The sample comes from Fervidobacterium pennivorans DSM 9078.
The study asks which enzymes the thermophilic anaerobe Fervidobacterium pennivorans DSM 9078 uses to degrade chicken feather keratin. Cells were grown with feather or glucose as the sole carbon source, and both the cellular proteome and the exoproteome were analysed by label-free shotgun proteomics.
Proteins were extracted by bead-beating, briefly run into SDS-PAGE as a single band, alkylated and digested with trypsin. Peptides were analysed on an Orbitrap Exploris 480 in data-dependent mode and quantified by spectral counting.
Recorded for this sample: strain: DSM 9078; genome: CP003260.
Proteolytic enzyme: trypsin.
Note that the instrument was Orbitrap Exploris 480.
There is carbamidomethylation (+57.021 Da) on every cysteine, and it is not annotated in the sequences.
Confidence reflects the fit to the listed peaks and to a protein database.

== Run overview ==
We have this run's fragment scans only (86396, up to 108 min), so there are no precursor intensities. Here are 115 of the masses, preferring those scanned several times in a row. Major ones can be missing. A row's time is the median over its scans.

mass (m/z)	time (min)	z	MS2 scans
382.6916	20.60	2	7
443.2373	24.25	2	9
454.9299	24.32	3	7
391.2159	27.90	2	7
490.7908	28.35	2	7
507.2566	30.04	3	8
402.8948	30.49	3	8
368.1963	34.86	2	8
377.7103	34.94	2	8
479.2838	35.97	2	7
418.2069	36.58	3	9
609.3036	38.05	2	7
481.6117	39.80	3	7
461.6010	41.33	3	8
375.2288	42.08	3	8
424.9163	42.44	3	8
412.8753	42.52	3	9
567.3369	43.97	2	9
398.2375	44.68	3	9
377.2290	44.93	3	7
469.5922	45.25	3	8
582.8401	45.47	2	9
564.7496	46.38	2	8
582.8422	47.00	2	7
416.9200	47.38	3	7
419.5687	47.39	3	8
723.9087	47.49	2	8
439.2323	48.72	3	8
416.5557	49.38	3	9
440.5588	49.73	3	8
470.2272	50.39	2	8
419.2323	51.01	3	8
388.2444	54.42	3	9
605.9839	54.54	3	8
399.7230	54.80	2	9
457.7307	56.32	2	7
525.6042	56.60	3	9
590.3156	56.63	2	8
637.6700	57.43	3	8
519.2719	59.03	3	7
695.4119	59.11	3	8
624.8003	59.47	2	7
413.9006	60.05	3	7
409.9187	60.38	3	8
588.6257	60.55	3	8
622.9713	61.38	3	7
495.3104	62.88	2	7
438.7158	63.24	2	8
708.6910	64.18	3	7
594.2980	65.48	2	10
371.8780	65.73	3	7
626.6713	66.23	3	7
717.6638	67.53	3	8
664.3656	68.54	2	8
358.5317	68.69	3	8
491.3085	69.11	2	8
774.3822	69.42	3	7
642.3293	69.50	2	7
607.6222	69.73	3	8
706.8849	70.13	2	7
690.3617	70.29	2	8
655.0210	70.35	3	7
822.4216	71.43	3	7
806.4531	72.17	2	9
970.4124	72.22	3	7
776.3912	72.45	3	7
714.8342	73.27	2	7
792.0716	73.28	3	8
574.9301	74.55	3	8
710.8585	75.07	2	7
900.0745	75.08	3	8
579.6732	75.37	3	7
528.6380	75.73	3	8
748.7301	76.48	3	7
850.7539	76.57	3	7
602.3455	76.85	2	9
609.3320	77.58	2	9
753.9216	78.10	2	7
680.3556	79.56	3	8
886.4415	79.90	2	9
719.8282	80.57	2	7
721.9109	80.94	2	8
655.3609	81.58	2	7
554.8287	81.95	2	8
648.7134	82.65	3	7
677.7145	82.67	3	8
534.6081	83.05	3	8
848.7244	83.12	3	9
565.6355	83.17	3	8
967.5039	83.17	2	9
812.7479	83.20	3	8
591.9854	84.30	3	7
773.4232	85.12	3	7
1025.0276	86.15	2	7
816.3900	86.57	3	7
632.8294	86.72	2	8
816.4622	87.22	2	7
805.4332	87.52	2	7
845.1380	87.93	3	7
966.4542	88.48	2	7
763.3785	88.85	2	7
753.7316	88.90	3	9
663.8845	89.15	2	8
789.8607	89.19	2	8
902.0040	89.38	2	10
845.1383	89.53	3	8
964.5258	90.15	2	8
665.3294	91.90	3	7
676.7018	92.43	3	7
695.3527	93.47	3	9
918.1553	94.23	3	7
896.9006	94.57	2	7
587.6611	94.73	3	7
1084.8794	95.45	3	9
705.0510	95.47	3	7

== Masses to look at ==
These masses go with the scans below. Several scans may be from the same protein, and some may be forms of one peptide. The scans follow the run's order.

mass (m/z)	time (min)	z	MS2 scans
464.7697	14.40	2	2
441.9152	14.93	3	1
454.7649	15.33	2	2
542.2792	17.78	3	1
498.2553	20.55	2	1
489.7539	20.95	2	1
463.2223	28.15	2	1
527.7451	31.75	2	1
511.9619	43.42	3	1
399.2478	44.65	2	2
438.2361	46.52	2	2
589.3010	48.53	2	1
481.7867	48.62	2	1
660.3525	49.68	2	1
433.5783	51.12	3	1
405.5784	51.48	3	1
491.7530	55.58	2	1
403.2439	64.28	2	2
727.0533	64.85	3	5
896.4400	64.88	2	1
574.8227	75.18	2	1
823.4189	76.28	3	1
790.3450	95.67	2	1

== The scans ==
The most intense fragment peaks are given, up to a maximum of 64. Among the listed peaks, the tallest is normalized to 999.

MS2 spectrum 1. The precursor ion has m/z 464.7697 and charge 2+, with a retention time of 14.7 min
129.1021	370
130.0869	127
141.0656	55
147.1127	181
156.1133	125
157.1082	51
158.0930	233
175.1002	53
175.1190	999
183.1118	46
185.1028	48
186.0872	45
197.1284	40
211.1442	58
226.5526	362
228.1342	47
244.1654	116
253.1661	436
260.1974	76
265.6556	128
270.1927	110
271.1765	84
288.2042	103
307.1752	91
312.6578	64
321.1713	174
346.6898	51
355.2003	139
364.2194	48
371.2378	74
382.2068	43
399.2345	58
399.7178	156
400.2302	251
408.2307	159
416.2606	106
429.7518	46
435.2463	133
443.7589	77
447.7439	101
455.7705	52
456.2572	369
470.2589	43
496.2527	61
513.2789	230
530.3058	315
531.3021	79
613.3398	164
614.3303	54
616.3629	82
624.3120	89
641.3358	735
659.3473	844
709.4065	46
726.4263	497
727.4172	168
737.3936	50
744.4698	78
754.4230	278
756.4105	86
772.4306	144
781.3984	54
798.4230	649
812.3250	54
Shortlist:
1. IRENQIR, probability 0.99
Protein: Threonine--tRNA ligase (thrS, H9UC13)
Explained peaks: 157.1082 y1-18; 158.0930 y1-17; 175.1190 y1; 253.1661 b2-17; 265.6556 y4^2; 270.1927 b2; 271.1765 y2-17; 288.2042 y2; 312.6578 b5-17^2; 321.1713 b5^2; 371.2378 a3; 382.2068 b3-17; 399.2345 b3; 399.7178 y6-17^2; 408.2307 y6^2; 416.2606 y3; 455.7705 precursor-18^2; 456.2572 precursor-17^2; 496.2527 b4-17; 513.2789 b4; 530.3058 y4; 613.3398 a5; 624.3120 b5-17; 641.3358 b5; 659.3473 y5; 726.4263 a6; 737.3936 b6-17; 754.4230 b6; 798.4230 y6-17

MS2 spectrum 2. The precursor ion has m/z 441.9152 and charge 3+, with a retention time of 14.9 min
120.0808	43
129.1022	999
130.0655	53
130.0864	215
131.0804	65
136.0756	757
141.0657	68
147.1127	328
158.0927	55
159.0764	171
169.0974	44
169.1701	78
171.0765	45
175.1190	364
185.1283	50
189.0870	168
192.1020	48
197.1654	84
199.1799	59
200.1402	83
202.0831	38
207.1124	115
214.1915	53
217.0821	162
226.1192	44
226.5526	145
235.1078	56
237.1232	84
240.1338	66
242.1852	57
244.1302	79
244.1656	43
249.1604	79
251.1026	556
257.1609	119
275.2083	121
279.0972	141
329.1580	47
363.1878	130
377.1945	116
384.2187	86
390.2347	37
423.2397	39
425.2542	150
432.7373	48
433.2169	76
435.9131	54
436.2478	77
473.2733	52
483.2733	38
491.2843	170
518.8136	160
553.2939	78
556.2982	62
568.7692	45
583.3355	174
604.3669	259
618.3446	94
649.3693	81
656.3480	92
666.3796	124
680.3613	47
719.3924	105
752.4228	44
Shortlist:
1. GTEKRPVMIHR, probability 0.99
Protein: Threonine--tRNA ligase (thrS, H9UC13)
Explained peaks: 131.0804 a2; 141.0657 b2-18; 158.0927 y1-17; 159.0764 b2; 175.1190 y1; 435.9131 precursor-18^3; 436.2478 precursor-18^3 M+1; 518.8136 y8^2; 556.2982 y4; 583.3355 y9^2; 752.4228 y6

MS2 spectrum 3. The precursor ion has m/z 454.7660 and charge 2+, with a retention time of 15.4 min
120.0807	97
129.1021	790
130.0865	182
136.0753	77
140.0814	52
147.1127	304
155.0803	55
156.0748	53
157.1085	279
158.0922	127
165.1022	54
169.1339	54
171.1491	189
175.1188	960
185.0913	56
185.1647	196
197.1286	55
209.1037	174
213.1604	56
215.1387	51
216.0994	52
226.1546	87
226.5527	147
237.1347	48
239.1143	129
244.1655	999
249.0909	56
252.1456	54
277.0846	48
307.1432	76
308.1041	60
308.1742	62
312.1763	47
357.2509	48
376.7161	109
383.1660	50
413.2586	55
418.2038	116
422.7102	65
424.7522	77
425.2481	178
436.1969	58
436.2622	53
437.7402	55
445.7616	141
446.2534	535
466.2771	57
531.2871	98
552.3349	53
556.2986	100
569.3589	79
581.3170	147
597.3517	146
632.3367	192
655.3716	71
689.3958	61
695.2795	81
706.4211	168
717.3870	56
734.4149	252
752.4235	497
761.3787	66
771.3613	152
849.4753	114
Against scan 2, the neutral mass is about 415.21 Da lighter. Shared peaks include scan 2's y1, y4 and y6.
Shortlist:
1. RPVMIHR, probability 0.99
Protein: Threonine--tRNA ligase (thrS, H9UC13)
Explained peaks: 157.1085 y1-18; 158.0922 y1-17; 175.1188 y1; 237.1347 b2-17; 312.1763 y2; 376.7161 y6^2; 445.7616 precursor-18^2; 446.2534 precursor-17^2; 556.2986 y4; 569.3589 a5; 597.3517 b5; 655.3716 y5; 706.4211 a6; 717.3870 b6-17; 734.4149 b6; 752.4235 y6

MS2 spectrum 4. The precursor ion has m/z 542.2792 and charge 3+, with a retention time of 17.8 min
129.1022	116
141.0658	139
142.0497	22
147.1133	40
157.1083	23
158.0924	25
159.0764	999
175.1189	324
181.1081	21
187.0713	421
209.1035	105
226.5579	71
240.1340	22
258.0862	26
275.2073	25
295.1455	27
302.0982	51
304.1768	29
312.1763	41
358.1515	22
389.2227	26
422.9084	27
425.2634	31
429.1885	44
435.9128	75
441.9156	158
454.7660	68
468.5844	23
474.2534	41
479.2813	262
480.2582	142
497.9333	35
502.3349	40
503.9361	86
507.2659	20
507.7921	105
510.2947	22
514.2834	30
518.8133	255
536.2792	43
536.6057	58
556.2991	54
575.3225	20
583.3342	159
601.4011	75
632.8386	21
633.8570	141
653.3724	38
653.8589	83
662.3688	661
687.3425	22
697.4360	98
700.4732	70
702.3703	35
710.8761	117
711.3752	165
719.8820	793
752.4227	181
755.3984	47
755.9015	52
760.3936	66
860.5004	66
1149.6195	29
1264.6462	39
Compared with scan 2, the neutral mass is about 301.09 Da heavier. Shared peaks include that scan's y1, y4, y6, y8^2 and y9^2.
Shortlist:
1. DADGTEKRPVMIHR, probability 0.99
Protein: Threonine--tRNA ligase (thrS, H9UC13)
Explained peaks: 157.1083 y1-18; 158.0924 y1-17; 159.0764 a2; 175.1189 y1; 187.0713 b2; 302.0982 b3; 312.1763 y2; 425.2634 y3; 441.9156 y11^3; 454.7660 y7^2; 480.2582 y12^3; 503.9361 y13^3; 510.2947 y8-17^2; 518.8133 y8^2; 536.2792 precursor-18^3; 536.6057 precursor-17^3; 556.2991 y4; 583.3342 y9^2; 633.8570 y10^2; 653.8589 y11-17^2; 662.3688 y11^2; 710.8761 y12-18^2; 711.3752 y12-17^2; 719.8820 y12^2; 752.4227 y6; 755.3984 y13^2; 755.9015 y13^2 M+1

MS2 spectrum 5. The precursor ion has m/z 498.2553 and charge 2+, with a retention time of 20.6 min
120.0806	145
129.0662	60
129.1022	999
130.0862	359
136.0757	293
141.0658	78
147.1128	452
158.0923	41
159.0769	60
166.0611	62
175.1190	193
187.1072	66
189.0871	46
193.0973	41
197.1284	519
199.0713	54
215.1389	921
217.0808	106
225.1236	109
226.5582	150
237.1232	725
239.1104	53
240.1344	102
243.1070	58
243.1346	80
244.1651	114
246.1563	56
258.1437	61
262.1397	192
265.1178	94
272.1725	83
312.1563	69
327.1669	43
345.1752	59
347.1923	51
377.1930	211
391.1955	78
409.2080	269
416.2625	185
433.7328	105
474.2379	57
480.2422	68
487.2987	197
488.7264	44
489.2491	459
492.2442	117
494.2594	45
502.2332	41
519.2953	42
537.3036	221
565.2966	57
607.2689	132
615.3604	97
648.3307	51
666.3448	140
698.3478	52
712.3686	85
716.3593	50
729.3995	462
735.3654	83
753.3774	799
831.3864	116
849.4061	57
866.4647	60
Shortlist:
1. ELSEKFDK, probability 0.99
Protein: Threonine--tRNA ligase (thrS, H9UC13)
Explained peaks: 120.0806 F immonium; 129.1022 y1-18; 130.0862 y1-17; 147.1128 y1; 189.0871 int SE-28; 199.0713 int SE-18; 215.1389 a2; 217.0808 int SE; 225.1236 b2-18; 240.1344 int EK-18; 243.1346 b2; 258.1437 int EK; 262.1397 y2; 312.1563 b3-18; 327.1669 int SEK-18; 345.1752 int SEK; 377.1930 y6^2; 391.1955 y3-18; 409.2080 y3; 433.7328 y7^2; 489.2491 precursor-18^2; 492.2442 int SEKF; 519.2953 y4-18; 537.3036 y4; 648.3307 y5-18; 666.3448 y5; 716.3593 b6-18; 735.3654 y6-18; 753.3774 y6; 831.3864 b7-18; 849.4061 b7; 866.4647 y7
Likely co-fragmented peptide: TYNQAGIAR, 2+, precursor 497.26. Ions: 175.1190 y1; 246.1563 y2; 265.1178 b2; 416.2625 y4; 487.2987 y5; 615.3604 y6; 729.3995 y7

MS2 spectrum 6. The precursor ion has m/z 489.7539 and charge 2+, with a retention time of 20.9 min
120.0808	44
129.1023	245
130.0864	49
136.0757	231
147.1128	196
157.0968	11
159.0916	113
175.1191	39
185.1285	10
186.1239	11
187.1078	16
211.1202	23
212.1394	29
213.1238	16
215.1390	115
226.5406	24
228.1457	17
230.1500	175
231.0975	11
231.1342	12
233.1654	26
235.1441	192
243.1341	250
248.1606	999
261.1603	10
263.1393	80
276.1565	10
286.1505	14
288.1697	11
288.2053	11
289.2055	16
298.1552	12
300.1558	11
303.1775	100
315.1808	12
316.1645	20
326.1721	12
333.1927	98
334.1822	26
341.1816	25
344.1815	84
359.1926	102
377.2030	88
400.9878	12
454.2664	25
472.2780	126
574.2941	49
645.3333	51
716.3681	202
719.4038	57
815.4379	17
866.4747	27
Shortlist:
1. YVAAGVDQR, probability 0.99
Protein: UPF0597 protein Ferpe_1663 (Ferpe_1663, H9UDX8)
Explained peaks: 136.0757 Y immonium; 175.1191 y1; 235.1441 a2; 263.1393 b2; 286.1505 y2-17; 303.1775 y2; 316.1645 b3-18; 574.2941 y5; 645.3333 y6; 716.3681 y7; 815.4379 y8

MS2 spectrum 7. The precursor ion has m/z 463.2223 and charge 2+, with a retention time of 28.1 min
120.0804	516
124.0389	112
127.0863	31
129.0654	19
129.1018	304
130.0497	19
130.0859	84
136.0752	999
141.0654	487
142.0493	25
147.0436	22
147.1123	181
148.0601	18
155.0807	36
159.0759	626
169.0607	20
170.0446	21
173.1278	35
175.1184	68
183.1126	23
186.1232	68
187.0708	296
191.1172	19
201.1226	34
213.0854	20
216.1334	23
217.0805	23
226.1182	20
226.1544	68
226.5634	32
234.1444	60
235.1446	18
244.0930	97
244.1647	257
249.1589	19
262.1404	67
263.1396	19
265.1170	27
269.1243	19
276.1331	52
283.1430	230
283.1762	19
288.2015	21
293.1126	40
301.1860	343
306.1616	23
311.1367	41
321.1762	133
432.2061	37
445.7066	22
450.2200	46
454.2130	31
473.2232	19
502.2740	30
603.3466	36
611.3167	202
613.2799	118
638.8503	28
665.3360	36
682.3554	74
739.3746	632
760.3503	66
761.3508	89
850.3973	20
Shortlist:
1. GEGAFYGPK, probability 0.99
Protein: Threonine--tRNA ligase (thrS, H9UC13)
Explained peaks: 120.0804 F immonium; 127.0863 int GP-28; 129.0654 int GA; 129.1018 y1-18; 130.0859 y1-17; 136.0752 Y immonium; 147.1123 y1; 155.0807 int GP; 159.0759 a2; 169.0607 b2-18; 187.0708 b2; 226.1544 y2-18; 244.0930 b3; 244.1647 y2; 276.1331 int GAF; 283.1430 int FY-28; 283.1762 y3-18; 301.1860 y3; 306.1616 y5^2; 311.1367 int FY; 454.2130 precursor-18^2; 611.3167 y5; 682.3554 y6; 739.3746 y7

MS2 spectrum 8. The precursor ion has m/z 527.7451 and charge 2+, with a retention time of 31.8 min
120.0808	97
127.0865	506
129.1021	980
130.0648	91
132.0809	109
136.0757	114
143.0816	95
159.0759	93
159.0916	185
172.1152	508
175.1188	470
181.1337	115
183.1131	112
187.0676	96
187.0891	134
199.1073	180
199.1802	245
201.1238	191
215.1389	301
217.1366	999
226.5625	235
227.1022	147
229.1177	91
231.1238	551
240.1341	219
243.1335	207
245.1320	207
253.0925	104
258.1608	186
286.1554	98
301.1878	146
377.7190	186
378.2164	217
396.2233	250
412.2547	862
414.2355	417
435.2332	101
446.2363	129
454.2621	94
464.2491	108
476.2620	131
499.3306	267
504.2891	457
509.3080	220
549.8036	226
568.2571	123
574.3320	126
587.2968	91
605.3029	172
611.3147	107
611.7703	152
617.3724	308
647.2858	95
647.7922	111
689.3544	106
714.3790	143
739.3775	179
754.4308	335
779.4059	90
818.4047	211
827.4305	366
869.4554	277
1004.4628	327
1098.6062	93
Compared with scan 7, this peptide measures about 129.05 Da heavier. Shared peaks include scan 7's y3, y5 and y7.
Shortlist:
1. EGEGAFYGPK, probability 0.80
2. other, probability 0.20
Protein: Threonine--tRNA ligase (thrS, H9UC13), if the peptide is right
Explained peaks: 120.0808 F immonium; 129.1021 y1-18; 136.0757 Y immonium; 159.0759 a2; 301.1878 y3; 446.2363 y4-18; 464.2491 y4; 611.3147 y5; 739.3775 y7

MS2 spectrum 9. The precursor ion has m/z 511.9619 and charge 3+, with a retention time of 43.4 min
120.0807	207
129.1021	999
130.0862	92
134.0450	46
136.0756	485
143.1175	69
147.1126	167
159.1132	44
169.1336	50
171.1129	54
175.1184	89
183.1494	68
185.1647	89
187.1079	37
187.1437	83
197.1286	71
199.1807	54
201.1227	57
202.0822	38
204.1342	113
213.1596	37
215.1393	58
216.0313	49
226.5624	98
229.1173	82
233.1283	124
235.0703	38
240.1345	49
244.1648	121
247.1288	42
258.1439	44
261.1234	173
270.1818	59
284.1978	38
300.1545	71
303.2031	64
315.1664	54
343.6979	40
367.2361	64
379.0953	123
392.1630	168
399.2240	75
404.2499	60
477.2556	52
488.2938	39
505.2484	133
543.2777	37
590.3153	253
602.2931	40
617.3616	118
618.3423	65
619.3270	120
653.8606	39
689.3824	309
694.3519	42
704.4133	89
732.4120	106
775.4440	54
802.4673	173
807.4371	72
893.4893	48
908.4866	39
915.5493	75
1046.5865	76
Shortlist:
1. KVPYMIIVGEKEK, probability 0.99
Protein: Threonine--tRNA ligase (thrS, H9UC13)
Explained peaks: 129.1021 y1-18; 130.0862 y1-17; 136.0756 Y immonium; 147.1126 y1; 258.1439 y2-18; 270.1818 int IVG; 315.1664 int GEK; 392.1630 int PYM; 399.2240 int IVGE; 404.2499 y3; 505.2484 int PYMI; 590.3153 y5; 619.3270 b5; 653.8606 y11^2; 689.3824 y6; 704.4133 a6; 732.4120 b6; 802.4673 y7; 915.5493 y8; 1046.5865 y9

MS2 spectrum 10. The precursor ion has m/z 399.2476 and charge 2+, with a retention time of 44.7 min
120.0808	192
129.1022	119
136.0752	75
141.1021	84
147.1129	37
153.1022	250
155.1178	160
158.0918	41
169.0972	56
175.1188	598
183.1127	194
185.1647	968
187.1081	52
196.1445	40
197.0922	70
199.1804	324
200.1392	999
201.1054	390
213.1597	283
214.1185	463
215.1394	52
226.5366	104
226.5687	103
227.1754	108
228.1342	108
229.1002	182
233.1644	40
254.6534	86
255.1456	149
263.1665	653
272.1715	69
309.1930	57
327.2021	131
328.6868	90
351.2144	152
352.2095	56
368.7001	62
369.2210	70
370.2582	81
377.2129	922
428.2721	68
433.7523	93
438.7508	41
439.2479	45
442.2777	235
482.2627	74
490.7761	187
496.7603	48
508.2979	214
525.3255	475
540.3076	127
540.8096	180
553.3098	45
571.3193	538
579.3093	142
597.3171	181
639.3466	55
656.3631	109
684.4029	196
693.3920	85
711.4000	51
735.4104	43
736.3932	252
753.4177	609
Shortlist:
1. ILEGIPR, probability 0.98
Protein: UPF0597 protein Ferpe_1663 (Ferpe_1663, H9UDX8)
Explained peaks: 158.0918 y1-17; 175.1188 y1; 199.1804 a2; 227.1754 b2; 255.1456 y2-17; 272.1715 y2; 442.2777 y4; 553.3098 y5-18; 571.3193 y5; 684.4029 y6
Likely co-fragmented peptide: IVNIPMPPRR, 3+, precursor 398.24. Ions: 213.1597 b2; 327.2021 b3; 428.2721 y3; 525.3255 y4; 656.3631 y5; 753.4177 y6

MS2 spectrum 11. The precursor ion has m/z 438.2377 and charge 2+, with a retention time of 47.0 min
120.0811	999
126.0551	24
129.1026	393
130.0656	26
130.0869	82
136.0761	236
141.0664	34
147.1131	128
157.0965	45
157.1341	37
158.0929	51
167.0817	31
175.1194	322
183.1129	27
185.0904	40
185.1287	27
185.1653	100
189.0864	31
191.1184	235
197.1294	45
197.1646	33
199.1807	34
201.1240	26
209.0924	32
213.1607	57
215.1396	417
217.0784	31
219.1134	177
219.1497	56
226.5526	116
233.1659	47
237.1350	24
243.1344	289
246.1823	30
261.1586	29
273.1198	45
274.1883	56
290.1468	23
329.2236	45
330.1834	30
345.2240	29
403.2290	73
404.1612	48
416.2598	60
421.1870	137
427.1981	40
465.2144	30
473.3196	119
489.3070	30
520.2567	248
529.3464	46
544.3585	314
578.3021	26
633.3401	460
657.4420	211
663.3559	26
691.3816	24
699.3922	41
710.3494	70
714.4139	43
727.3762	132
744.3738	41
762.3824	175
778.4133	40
Shortlist:
1. LEIVMDR, probability 0.99
Protein: UPF0597 protein Ferpe_1663 (Ferpe_1663, H9UDX8)
Explained peaks: 158.0929 y1-17; 175.1194 y1; 215.1396 a2; 243.1344 b2; 273.1198 y2-17; 290.1468 y2; 404.1612 y3-17; 421.1870 y3; 520.2567 y4; 633.3401 y5; 744.3738 y6-18; 762.3824 y6

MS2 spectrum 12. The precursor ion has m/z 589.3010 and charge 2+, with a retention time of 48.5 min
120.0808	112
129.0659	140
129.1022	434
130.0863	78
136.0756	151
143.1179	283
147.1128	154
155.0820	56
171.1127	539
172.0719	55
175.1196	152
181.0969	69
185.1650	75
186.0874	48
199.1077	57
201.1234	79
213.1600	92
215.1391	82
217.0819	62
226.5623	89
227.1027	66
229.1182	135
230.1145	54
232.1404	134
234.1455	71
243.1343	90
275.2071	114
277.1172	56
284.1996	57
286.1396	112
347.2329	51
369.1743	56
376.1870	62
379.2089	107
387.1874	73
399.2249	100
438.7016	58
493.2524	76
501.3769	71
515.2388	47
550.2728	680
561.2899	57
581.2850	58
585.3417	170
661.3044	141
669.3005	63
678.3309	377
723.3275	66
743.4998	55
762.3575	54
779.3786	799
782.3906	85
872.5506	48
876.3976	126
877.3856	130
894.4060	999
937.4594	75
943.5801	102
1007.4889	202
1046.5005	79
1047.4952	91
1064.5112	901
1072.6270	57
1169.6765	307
Shortlist:
1. IGLDTQGNFGR, probability 0.99
Protein: UPF0597 protein Ferpe_1663 (Ferpe_1663, H9UDX8)
Explained peaks: 120.0808 F immonium; 143.1179 a2; 171.1127 b2; 172.0719 int GN; 175.1196 y1; 186.0874 int QG; 201.1234 int LD-28; 217.0819 int DT; 229.1182 int LD; 230.1145 int TQ; 232.1404 y2; 284.1996 b3; 286.1396 int GLD; 379.2089 y3; 387.1874 int GLDT; 399.2249 b4; 438.7016 y8-18^2; 493.2524 y4; 550.2728 y5; 661.3044 y6-17; 678.3309 y6; 762.3575 y7-17; 779.3786 y7; 876.3976 y8-18; 877.3856 y8-17; 894.4060 y8; 1007.4889 y9; 1046.5005 y10-18; 1047.4952 y10-18 M+1; 1064.5112 y10

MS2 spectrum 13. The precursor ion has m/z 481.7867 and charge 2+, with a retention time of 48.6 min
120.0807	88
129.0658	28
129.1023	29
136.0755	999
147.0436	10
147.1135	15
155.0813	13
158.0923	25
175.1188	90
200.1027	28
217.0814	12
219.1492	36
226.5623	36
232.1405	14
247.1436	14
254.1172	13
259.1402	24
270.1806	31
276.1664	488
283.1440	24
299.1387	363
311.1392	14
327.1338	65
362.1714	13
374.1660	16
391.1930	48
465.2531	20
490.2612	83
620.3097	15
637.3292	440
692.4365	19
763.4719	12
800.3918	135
Shortlist:
1. GAAAGIVYLK, probability 0.40
2. other, probability 0.60
Protein: UPF0597 protein Ferpe_1663 (Ferpe_1663, H9UDX8), if the peptide is right
Explained peaks: 129.0658 b2; 129.1023 y1-18; 136.0755 Y immonium; 147.1135 y1; 200.1027 b3; 270.1806 int GIV; 692.4365 y6; 763.4719 y7

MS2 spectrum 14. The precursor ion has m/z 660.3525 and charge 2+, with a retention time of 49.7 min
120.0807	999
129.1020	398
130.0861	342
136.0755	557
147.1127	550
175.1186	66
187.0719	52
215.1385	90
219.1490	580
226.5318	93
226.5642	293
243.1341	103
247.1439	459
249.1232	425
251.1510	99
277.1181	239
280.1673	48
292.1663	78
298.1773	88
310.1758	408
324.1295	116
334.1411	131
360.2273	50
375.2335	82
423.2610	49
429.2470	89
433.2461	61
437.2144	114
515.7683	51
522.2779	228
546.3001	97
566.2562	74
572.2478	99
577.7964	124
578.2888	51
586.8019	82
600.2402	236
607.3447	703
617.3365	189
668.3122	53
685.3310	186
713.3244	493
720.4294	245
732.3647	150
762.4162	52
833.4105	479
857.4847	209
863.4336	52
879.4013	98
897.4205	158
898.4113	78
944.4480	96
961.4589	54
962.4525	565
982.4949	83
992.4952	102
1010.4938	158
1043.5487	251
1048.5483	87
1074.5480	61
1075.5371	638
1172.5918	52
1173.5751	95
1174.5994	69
Shortlist:
1. ASIGTQMALNSVK, probability 0.40
2. other, probability 0.60
Protein: UPF0597 protein Ferpe_1663 (Ferpe_1663, H9UDX8), if the peptide is right
Explained peaks: 129.1020 y1-18; 130.0861 y1-17; 147.1127 y1; 429.2470 y4-18; 515.7683 y10-18^2; 762.4162 y7; 1048.5483 y10; 1173.5751 b12
Likely co-fragmented peptide: FVIETNAGNTVR, 2+, precursor 660.85. Ions: 175.1186 y1; 247.1439 b2; 360.2273 b3; 375.2335 y3; 546.3001 y5; 617.3365 y6; 1074.5480 y10

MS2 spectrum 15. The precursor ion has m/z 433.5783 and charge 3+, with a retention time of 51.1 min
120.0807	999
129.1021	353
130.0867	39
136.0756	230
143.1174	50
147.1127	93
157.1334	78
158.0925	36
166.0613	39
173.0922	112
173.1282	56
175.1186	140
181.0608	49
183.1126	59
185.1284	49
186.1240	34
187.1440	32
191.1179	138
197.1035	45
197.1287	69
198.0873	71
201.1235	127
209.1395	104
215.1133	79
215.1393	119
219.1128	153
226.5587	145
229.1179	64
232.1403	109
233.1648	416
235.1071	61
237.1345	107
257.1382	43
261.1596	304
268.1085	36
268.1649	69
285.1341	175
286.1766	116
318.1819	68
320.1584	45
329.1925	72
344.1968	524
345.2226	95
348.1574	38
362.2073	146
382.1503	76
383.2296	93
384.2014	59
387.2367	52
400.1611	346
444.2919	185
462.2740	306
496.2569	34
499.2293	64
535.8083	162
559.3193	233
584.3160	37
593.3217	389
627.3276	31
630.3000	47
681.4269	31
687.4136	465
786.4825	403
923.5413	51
Shortlist:
1. IDFHVKDVIGR, probability 0.99
Protein: Threonine--tRNA ligase (thrS, H9UC13)
Explained peaks: 120.0807 F immonium; 158.0925 y1-17; 175.1186 y1; 201.1235 a2; 209.1395 int HV-28; 215.1133 y2-17; 229.1179 b2; 232.1403 y2; 237.1345 int HV; 257.1382 int FH-28; 285.1341 int FH; 345.2226 y3; 384.2014 int FHV; 400.1611 int DFH; 444.2919 y4; 462.2740 y8^2; 499.2293 int DFHV; 535.8083 y9^2; 559.3193 y5; 584.3160 y10-18^2; 593.3217 y10^2; 687.4136 y6; 786.4825 y7; 923.5413 y8

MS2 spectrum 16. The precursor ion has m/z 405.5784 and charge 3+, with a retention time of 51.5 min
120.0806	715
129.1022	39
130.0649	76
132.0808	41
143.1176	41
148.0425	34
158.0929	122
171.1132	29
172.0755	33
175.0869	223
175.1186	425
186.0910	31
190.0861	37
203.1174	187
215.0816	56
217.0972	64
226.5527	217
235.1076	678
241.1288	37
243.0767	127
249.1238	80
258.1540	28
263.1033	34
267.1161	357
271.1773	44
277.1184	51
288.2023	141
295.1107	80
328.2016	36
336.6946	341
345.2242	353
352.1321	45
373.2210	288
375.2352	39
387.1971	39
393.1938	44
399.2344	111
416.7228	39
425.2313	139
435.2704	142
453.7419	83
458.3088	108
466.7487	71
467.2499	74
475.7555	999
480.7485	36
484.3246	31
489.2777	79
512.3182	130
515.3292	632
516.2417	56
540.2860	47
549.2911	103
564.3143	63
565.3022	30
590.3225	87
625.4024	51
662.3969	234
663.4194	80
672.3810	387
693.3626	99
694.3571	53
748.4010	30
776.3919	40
Shortlist:
1. RLELLTNSLR, probability 0.90
Protein: UPF0597 protein Ferpe_1663 (Ferpe_1663, H9UDX8)
Explained peaks: 158.0929 y1-17; 175.1186 y1; 271.1773 y2-17; 288.2023 y2; 375.2352 y3; 399.2344 b3; 484.3246 a4; 489.2777 y4; 512.3182 b4; 590.3225 y5; 625.4024 b5
Likely co-fragmented peptide: M(+15.99)FGIGIR, 2+, precursor 405.22. Ions: 295.1107 b2; 345.2242 y3; 352.1321 b3; 458.3088 y4; 515.3292 y5; 662.3969 y6

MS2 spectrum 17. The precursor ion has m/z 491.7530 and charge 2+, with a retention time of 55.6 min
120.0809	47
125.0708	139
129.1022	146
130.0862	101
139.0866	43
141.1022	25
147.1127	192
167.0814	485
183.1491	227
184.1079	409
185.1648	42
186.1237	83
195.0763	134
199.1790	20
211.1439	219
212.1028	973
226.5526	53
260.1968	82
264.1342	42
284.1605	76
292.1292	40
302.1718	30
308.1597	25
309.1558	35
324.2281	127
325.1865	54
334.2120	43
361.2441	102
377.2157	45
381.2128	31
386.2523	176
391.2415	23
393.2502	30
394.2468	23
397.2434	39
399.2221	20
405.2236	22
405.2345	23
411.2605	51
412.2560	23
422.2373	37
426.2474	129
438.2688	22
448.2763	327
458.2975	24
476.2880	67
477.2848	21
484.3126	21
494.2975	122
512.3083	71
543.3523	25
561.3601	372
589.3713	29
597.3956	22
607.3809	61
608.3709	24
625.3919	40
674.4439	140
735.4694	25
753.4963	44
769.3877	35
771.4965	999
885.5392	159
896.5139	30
Shortlist: unknown

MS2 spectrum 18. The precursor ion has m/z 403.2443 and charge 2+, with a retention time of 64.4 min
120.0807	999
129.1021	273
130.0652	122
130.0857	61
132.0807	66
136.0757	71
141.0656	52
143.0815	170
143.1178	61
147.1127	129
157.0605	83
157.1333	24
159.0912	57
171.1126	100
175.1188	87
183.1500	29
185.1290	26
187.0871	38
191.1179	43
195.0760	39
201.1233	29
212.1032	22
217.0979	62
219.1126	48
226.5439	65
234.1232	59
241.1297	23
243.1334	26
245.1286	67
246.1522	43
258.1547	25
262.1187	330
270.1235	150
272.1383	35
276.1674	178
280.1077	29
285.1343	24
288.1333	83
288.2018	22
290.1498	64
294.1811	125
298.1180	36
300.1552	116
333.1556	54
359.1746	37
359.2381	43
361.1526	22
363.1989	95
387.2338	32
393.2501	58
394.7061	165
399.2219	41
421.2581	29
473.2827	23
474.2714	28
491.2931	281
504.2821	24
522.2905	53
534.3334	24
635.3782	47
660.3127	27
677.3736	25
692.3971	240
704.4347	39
Shortlist:
1. LGLEVFK, probability 0.95
Protein: UPF0597 protein Ferpe_1663 (Ferpe_1663, H9UDX8)
Explained peaks: 120.0807 F immonium; 129.1021 y1-18; 130.0857 y1-17; 143.1178 a2; 147.1127 y1; 171.1126 b2; 294.1811 y2; 300.1552 int GLE; 393.2501 y3; 399.2219 int GLEV; 504.2821 y4-18; 522.2905 y4; 635.3782 y5; 692.3971 y6

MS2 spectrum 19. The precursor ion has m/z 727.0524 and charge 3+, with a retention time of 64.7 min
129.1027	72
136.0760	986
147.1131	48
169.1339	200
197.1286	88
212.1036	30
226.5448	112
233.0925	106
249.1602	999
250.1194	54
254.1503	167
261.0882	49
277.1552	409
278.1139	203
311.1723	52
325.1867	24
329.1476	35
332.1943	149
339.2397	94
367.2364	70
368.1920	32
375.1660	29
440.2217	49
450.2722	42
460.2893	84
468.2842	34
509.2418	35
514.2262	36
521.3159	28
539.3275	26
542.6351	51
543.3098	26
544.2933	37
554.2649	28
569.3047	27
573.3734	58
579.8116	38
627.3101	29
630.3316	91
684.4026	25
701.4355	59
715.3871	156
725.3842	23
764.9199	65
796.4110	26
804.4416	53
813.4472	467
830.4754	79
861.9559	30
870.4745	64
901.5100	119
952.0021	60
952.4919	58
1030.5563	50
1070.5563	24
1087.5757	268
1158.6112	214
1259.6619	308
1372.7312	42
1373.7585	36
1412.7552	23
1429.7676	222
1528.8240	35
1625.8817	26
Shortlist: not identified

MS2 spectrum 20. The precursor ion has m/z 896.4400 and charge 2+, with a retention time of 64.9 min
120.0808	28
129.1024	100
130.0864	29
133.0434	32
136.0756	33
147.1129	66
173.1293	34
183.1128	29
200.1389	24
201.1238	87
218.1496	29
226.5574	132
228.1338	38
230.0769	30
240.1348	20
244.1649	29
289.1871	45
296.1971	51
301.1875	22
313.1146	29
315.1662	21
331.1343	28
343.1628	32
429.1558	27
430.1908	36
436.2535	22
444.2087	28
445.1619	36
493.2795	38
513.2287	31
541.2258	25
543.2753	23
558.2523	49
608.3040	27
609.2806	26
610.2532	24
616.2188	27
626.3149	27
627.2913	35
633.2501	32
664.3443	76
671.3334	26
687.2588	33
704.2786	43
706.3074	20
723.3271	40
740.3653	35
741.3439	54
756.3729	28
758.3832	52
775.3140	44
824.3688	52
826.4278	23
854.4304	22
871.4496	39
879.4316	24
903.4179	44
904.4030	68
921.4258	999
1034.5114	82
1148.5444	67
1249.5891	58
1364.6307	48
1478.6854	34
Shortlist:
1. LSLNDTNIPCGNGFAAK, probability 0.99
Protein: UPF0597 protein Ferpe_1663 (Ferpe_1663, H9UDX8)
Explained peaks: 120.0808 F immonium; 129.1024 y1-18; 130.0864 y1-17; 133.0434 C(cam) immonium; 147.1129 y1; 173.1293 a2; 183.1128 b2-18; 200.1389 y2-18; 201.1238 b2; 218.1496 y2; 228.1338 int LN; 230.0769 int ND; 289.1871 y3; 296.1971 b3-18; 315.1662 int SLN; 343.1628 int LND; 429.1558 int PCGN; 430.1908 int SLND; 436.2535 y4; 444.2087 int LNDT; 493.2795 y5; 543.2753 b5; 626.3149 b6-18; 627.2913 b6-17; 664.3443 y7; 740.3653 b7-18; 741.3439 b7-17; 824.3688 y8; 854.4304 b8-17; 871.4496 b8; 904.4030 y9-17; 921.4258 y9; 1034.5114 y10; 1148.5444 y11; 1249.5891 y12; 1364.6307 y13; 1478.6854 y14

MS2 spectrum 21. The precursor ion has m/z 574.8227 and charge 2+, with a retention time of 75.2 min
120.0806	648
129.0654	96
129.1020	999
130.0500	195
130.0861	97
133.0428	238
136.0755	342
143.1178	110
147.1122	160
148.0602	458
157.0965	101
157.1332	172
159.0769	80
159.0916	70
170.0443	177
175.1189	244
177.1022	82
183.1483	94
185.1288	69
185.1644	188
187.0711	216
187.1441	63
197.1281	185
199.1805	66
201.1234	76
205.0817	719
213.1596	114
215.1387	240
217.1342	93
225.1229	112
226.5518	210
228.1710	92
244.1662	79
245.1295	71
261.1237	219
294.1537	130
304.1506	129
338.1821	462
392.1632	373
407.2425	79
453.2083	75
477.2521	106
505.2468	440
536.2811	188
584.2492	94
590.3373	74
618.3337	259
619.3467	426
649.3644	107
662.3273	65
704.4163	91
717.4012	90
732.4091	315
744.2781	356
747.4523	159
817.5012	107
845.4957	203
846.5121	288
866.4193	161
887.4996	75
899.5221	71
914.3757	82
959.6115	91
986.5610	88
Relative to scan 9, this peptide measures about 385.23 Da lighter. Recurring here: scan 9's b6. Moved by the same mass: scan 9's y5 to 205.0817 (y2 here), y6 to 304.1506 (y3 here).
Shortlist:
1. KVPYMIIVGE, probability 0.99
Protein: Threonine--tRNA ligase (thrS, H9UC13)
Explained peaks: 130.0500 y1-18; 136.0755 Y immonium; 148.0602 y1; 187.0711 y2-18; 205.0817 y2; 228.1710 b2; 304.1506 y3; 392.1632 int PYM; 505.2468 int PYMI; 618.3337 int PYMII; 704.4163 a6; 717.4012 int PYMIIV; 732.4091 b6; 817.5012 a7; 845.4957 b7

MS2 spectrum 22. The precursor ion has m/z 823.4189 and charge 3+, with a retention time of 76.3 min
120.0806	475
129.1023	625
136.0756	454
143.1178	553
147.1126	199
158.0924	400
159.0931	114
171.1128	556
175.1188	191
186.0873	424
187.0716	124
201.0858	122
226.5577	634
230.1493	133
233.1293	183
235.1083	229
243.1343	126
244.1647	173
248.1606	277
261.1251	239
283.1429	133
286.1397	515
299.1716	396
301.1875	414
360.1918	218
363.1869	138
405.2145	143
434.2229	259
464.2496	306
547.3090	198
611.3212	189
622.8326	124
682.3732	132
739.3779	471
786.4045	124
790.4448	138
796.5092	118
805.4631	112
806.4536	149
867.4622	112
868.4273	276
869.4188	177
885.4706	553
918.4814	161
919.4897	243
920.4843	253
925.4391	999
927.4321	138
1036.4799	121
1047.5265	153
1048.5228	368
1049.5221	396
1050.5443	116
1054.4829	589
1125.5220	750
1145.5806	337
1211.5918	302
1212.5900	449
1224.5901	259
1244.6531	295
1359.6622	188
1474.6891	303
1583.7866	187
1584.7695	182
Against scan 7, the neutral mass is about 1542.80 Da heavier. The peaks in common include scan 7's y1, y2, y3, y5 and y7.
Shortlist:
1. NALEETKVPYVVAEGEGAFYGPK, probability 0.99
Protein: Threonine--tRNA ligase (thrS, H9UC13)
Explained peaks: 120.0806 F immonium; 129.1023 y1-18; 136.0756 Y immonium; 147.1126 y1; 158.0924 a2; 186.0873 b2; 187.0716 int EG; 201.0858 int AE; 230.1493 int TK; 233.1293 int PY-28; 243.1343 int LE; 244.1647 y2; 261.1251 int PY; 299.1716 b3; 301.1875 y3; 360.1918 int VPY; 464.2496 y4; 611.3212 y5; 622.8326 b11^2; 739.3779 y7; 786.4045 b7; 867.4622 b8-18; 868.4273 y8; 885.4706 b8; 925.4391 y9; 1036.4799 y10-18; 1054.4829 y10; 1125.5220 y11; 1145.5806 b10; 1224.5901 y12; 1244.6531 b11; 1583.7866 y15
Likely co-fragmented peptide: VADFYEEEILADTK, 2+, precursor 821.90. Ions: 171.1128 b2; 248.1606 y2; 286.1397 b3; 363.1869 y3; 434.2229 y4; 547.3090 y5; 918.4814 y8; 1047.5265 y9

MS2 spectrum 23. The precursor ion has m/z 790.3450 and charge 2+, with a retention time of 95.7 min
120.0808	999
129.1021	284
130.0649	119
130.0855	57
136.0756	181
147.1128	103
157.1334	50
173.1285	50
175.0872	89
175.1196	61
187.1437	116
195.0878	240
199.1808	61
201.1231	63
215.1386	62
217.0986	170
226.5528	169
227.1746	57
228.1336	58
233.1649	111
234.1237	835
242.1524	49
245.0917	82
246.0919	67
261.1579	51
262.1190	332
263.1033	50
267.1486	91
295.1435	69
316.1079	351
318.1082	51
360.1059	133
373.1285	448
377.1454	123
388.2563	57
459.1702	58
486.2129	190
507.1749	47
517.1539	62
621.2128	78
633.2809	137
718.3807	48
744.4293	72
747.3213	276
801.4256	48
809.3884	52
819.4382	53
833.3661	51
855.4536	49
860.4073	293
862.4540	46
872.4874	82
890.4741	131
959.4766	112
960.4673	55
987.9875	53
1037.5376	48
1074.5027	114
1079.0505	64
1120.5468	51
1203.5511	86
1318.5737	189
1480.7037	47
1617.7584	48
Shortlist:
1. NFDEDVINFIGHC, probability 0.99
Protein: UPF0597 protein Ferpe_1663 (Ferpe_1663, H9UDX8)
Explained peaks: 120.0808 F immonium; 195.0878 int GH; 228.1336 int IN; 233.1649 int FI-28; 234.1237 a2; 245.0917 b2-17; 261.1579 int FI; 262.1190 b2; 263.1033 int FD; 316.1079 y2; 360.1059 int DED; 373.1285 y3; 377.1454 b3; 459.1702 int DEDV; 486.2129 y4; 507.1749 int FDED; 621.2128 b5; 633.2809 y5; 747.3213 y6; 833.3661 b7; 860.4073 y7; 959.4766 y8; 1074.5027 y9; 1203.5511 y10; 1318.5737 y11

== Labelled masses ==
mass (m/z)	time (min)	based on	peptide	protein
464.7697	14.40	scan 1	IRENQIR	thrS
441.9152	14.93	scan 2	GTEKRPVMIHR	thrS
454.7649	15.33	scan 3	RPVMIHR	thrS
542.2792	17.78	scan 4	DADGTEKRPVMIHR	thrS
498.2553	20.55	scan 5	ELSEKFDK	thrS
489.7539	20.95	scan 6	YVAAGVDQR	UPF0597 protein Ferpe_1663 (H9UDX8)
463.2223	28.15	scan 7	GEGAFYGPK	thrS
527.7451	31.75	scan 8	EGEGAFYGPK (uncertain)	thrS, if the peptide is right
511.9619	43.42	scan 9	KVPYMIIVGEKEK	thrS
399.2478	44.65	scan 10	ILEGIPR	UPF0597 protein Ferpe_1663 (H9UDX8)
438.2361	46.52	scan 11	LEIVMDR	UPF0597 protein Ferpe_1663 (H9UDX8)
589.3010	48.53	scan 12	IGLDTQGNFGR	UPF0597 protein Ferpe_1663 (H9UDX8)
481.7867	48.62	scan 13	GAAAGIVYLK (only a guess)	UPF0597 protein Ferpe_1663 (H9UDX8), if the peptide is right
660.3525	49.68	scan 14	ASIGTQMALNSVK (only a guess)	UPF0597 protein Ferpe_1663 (H9UDX8), if the peptide is right
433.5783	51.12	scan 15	IDFHVKDVIGR	thrS
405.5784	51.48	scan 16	RLELLTNSLR	UPF0597 protein Ferpe_1663 (H9UDX8)
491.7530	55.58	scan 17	no label	-
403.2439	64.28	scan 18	LGLEVFK	UPF0597 protein Ferpe_1663 (H9UDX8)
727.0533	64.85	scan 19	no label	-
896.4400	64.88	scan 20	LSLNDTNIPCGNGFAAK	UPF0597 protein Ferpe_1663 (H9UDX8)
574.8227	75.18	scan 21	KVPYMIIVGE	thrS
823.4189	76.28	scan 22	NALEETKVPYVVAEGEGAFYGPK	thrS
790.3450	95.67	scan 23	NFDEDVINFIGHC	UPF0597 protein Ferpe_1663 (H9UDX8)

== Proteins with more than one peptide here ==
- Scans 1, 2, 3, 4, 5, 7, 9, 15, 21 and 22: 10 peptides of Threonine--tRNA ligase (thrS, H9UC13). These scans cover residues 445-478, 501-514, 559-566 and 584-603 of its 643 residues. Scan 8 may belong here too.
- Scans 6, 10, 11, 12, 16, 18, 20 and 23: 8 peptides of UPF0597 protein Ferpe_1663 (Ferpe_1663, H9UDX8). These scans cover residues 81-87, 121-127, 237-263, 392-408 and 416-438 of its 438 residues. Scans 13 and 14 may belong here too.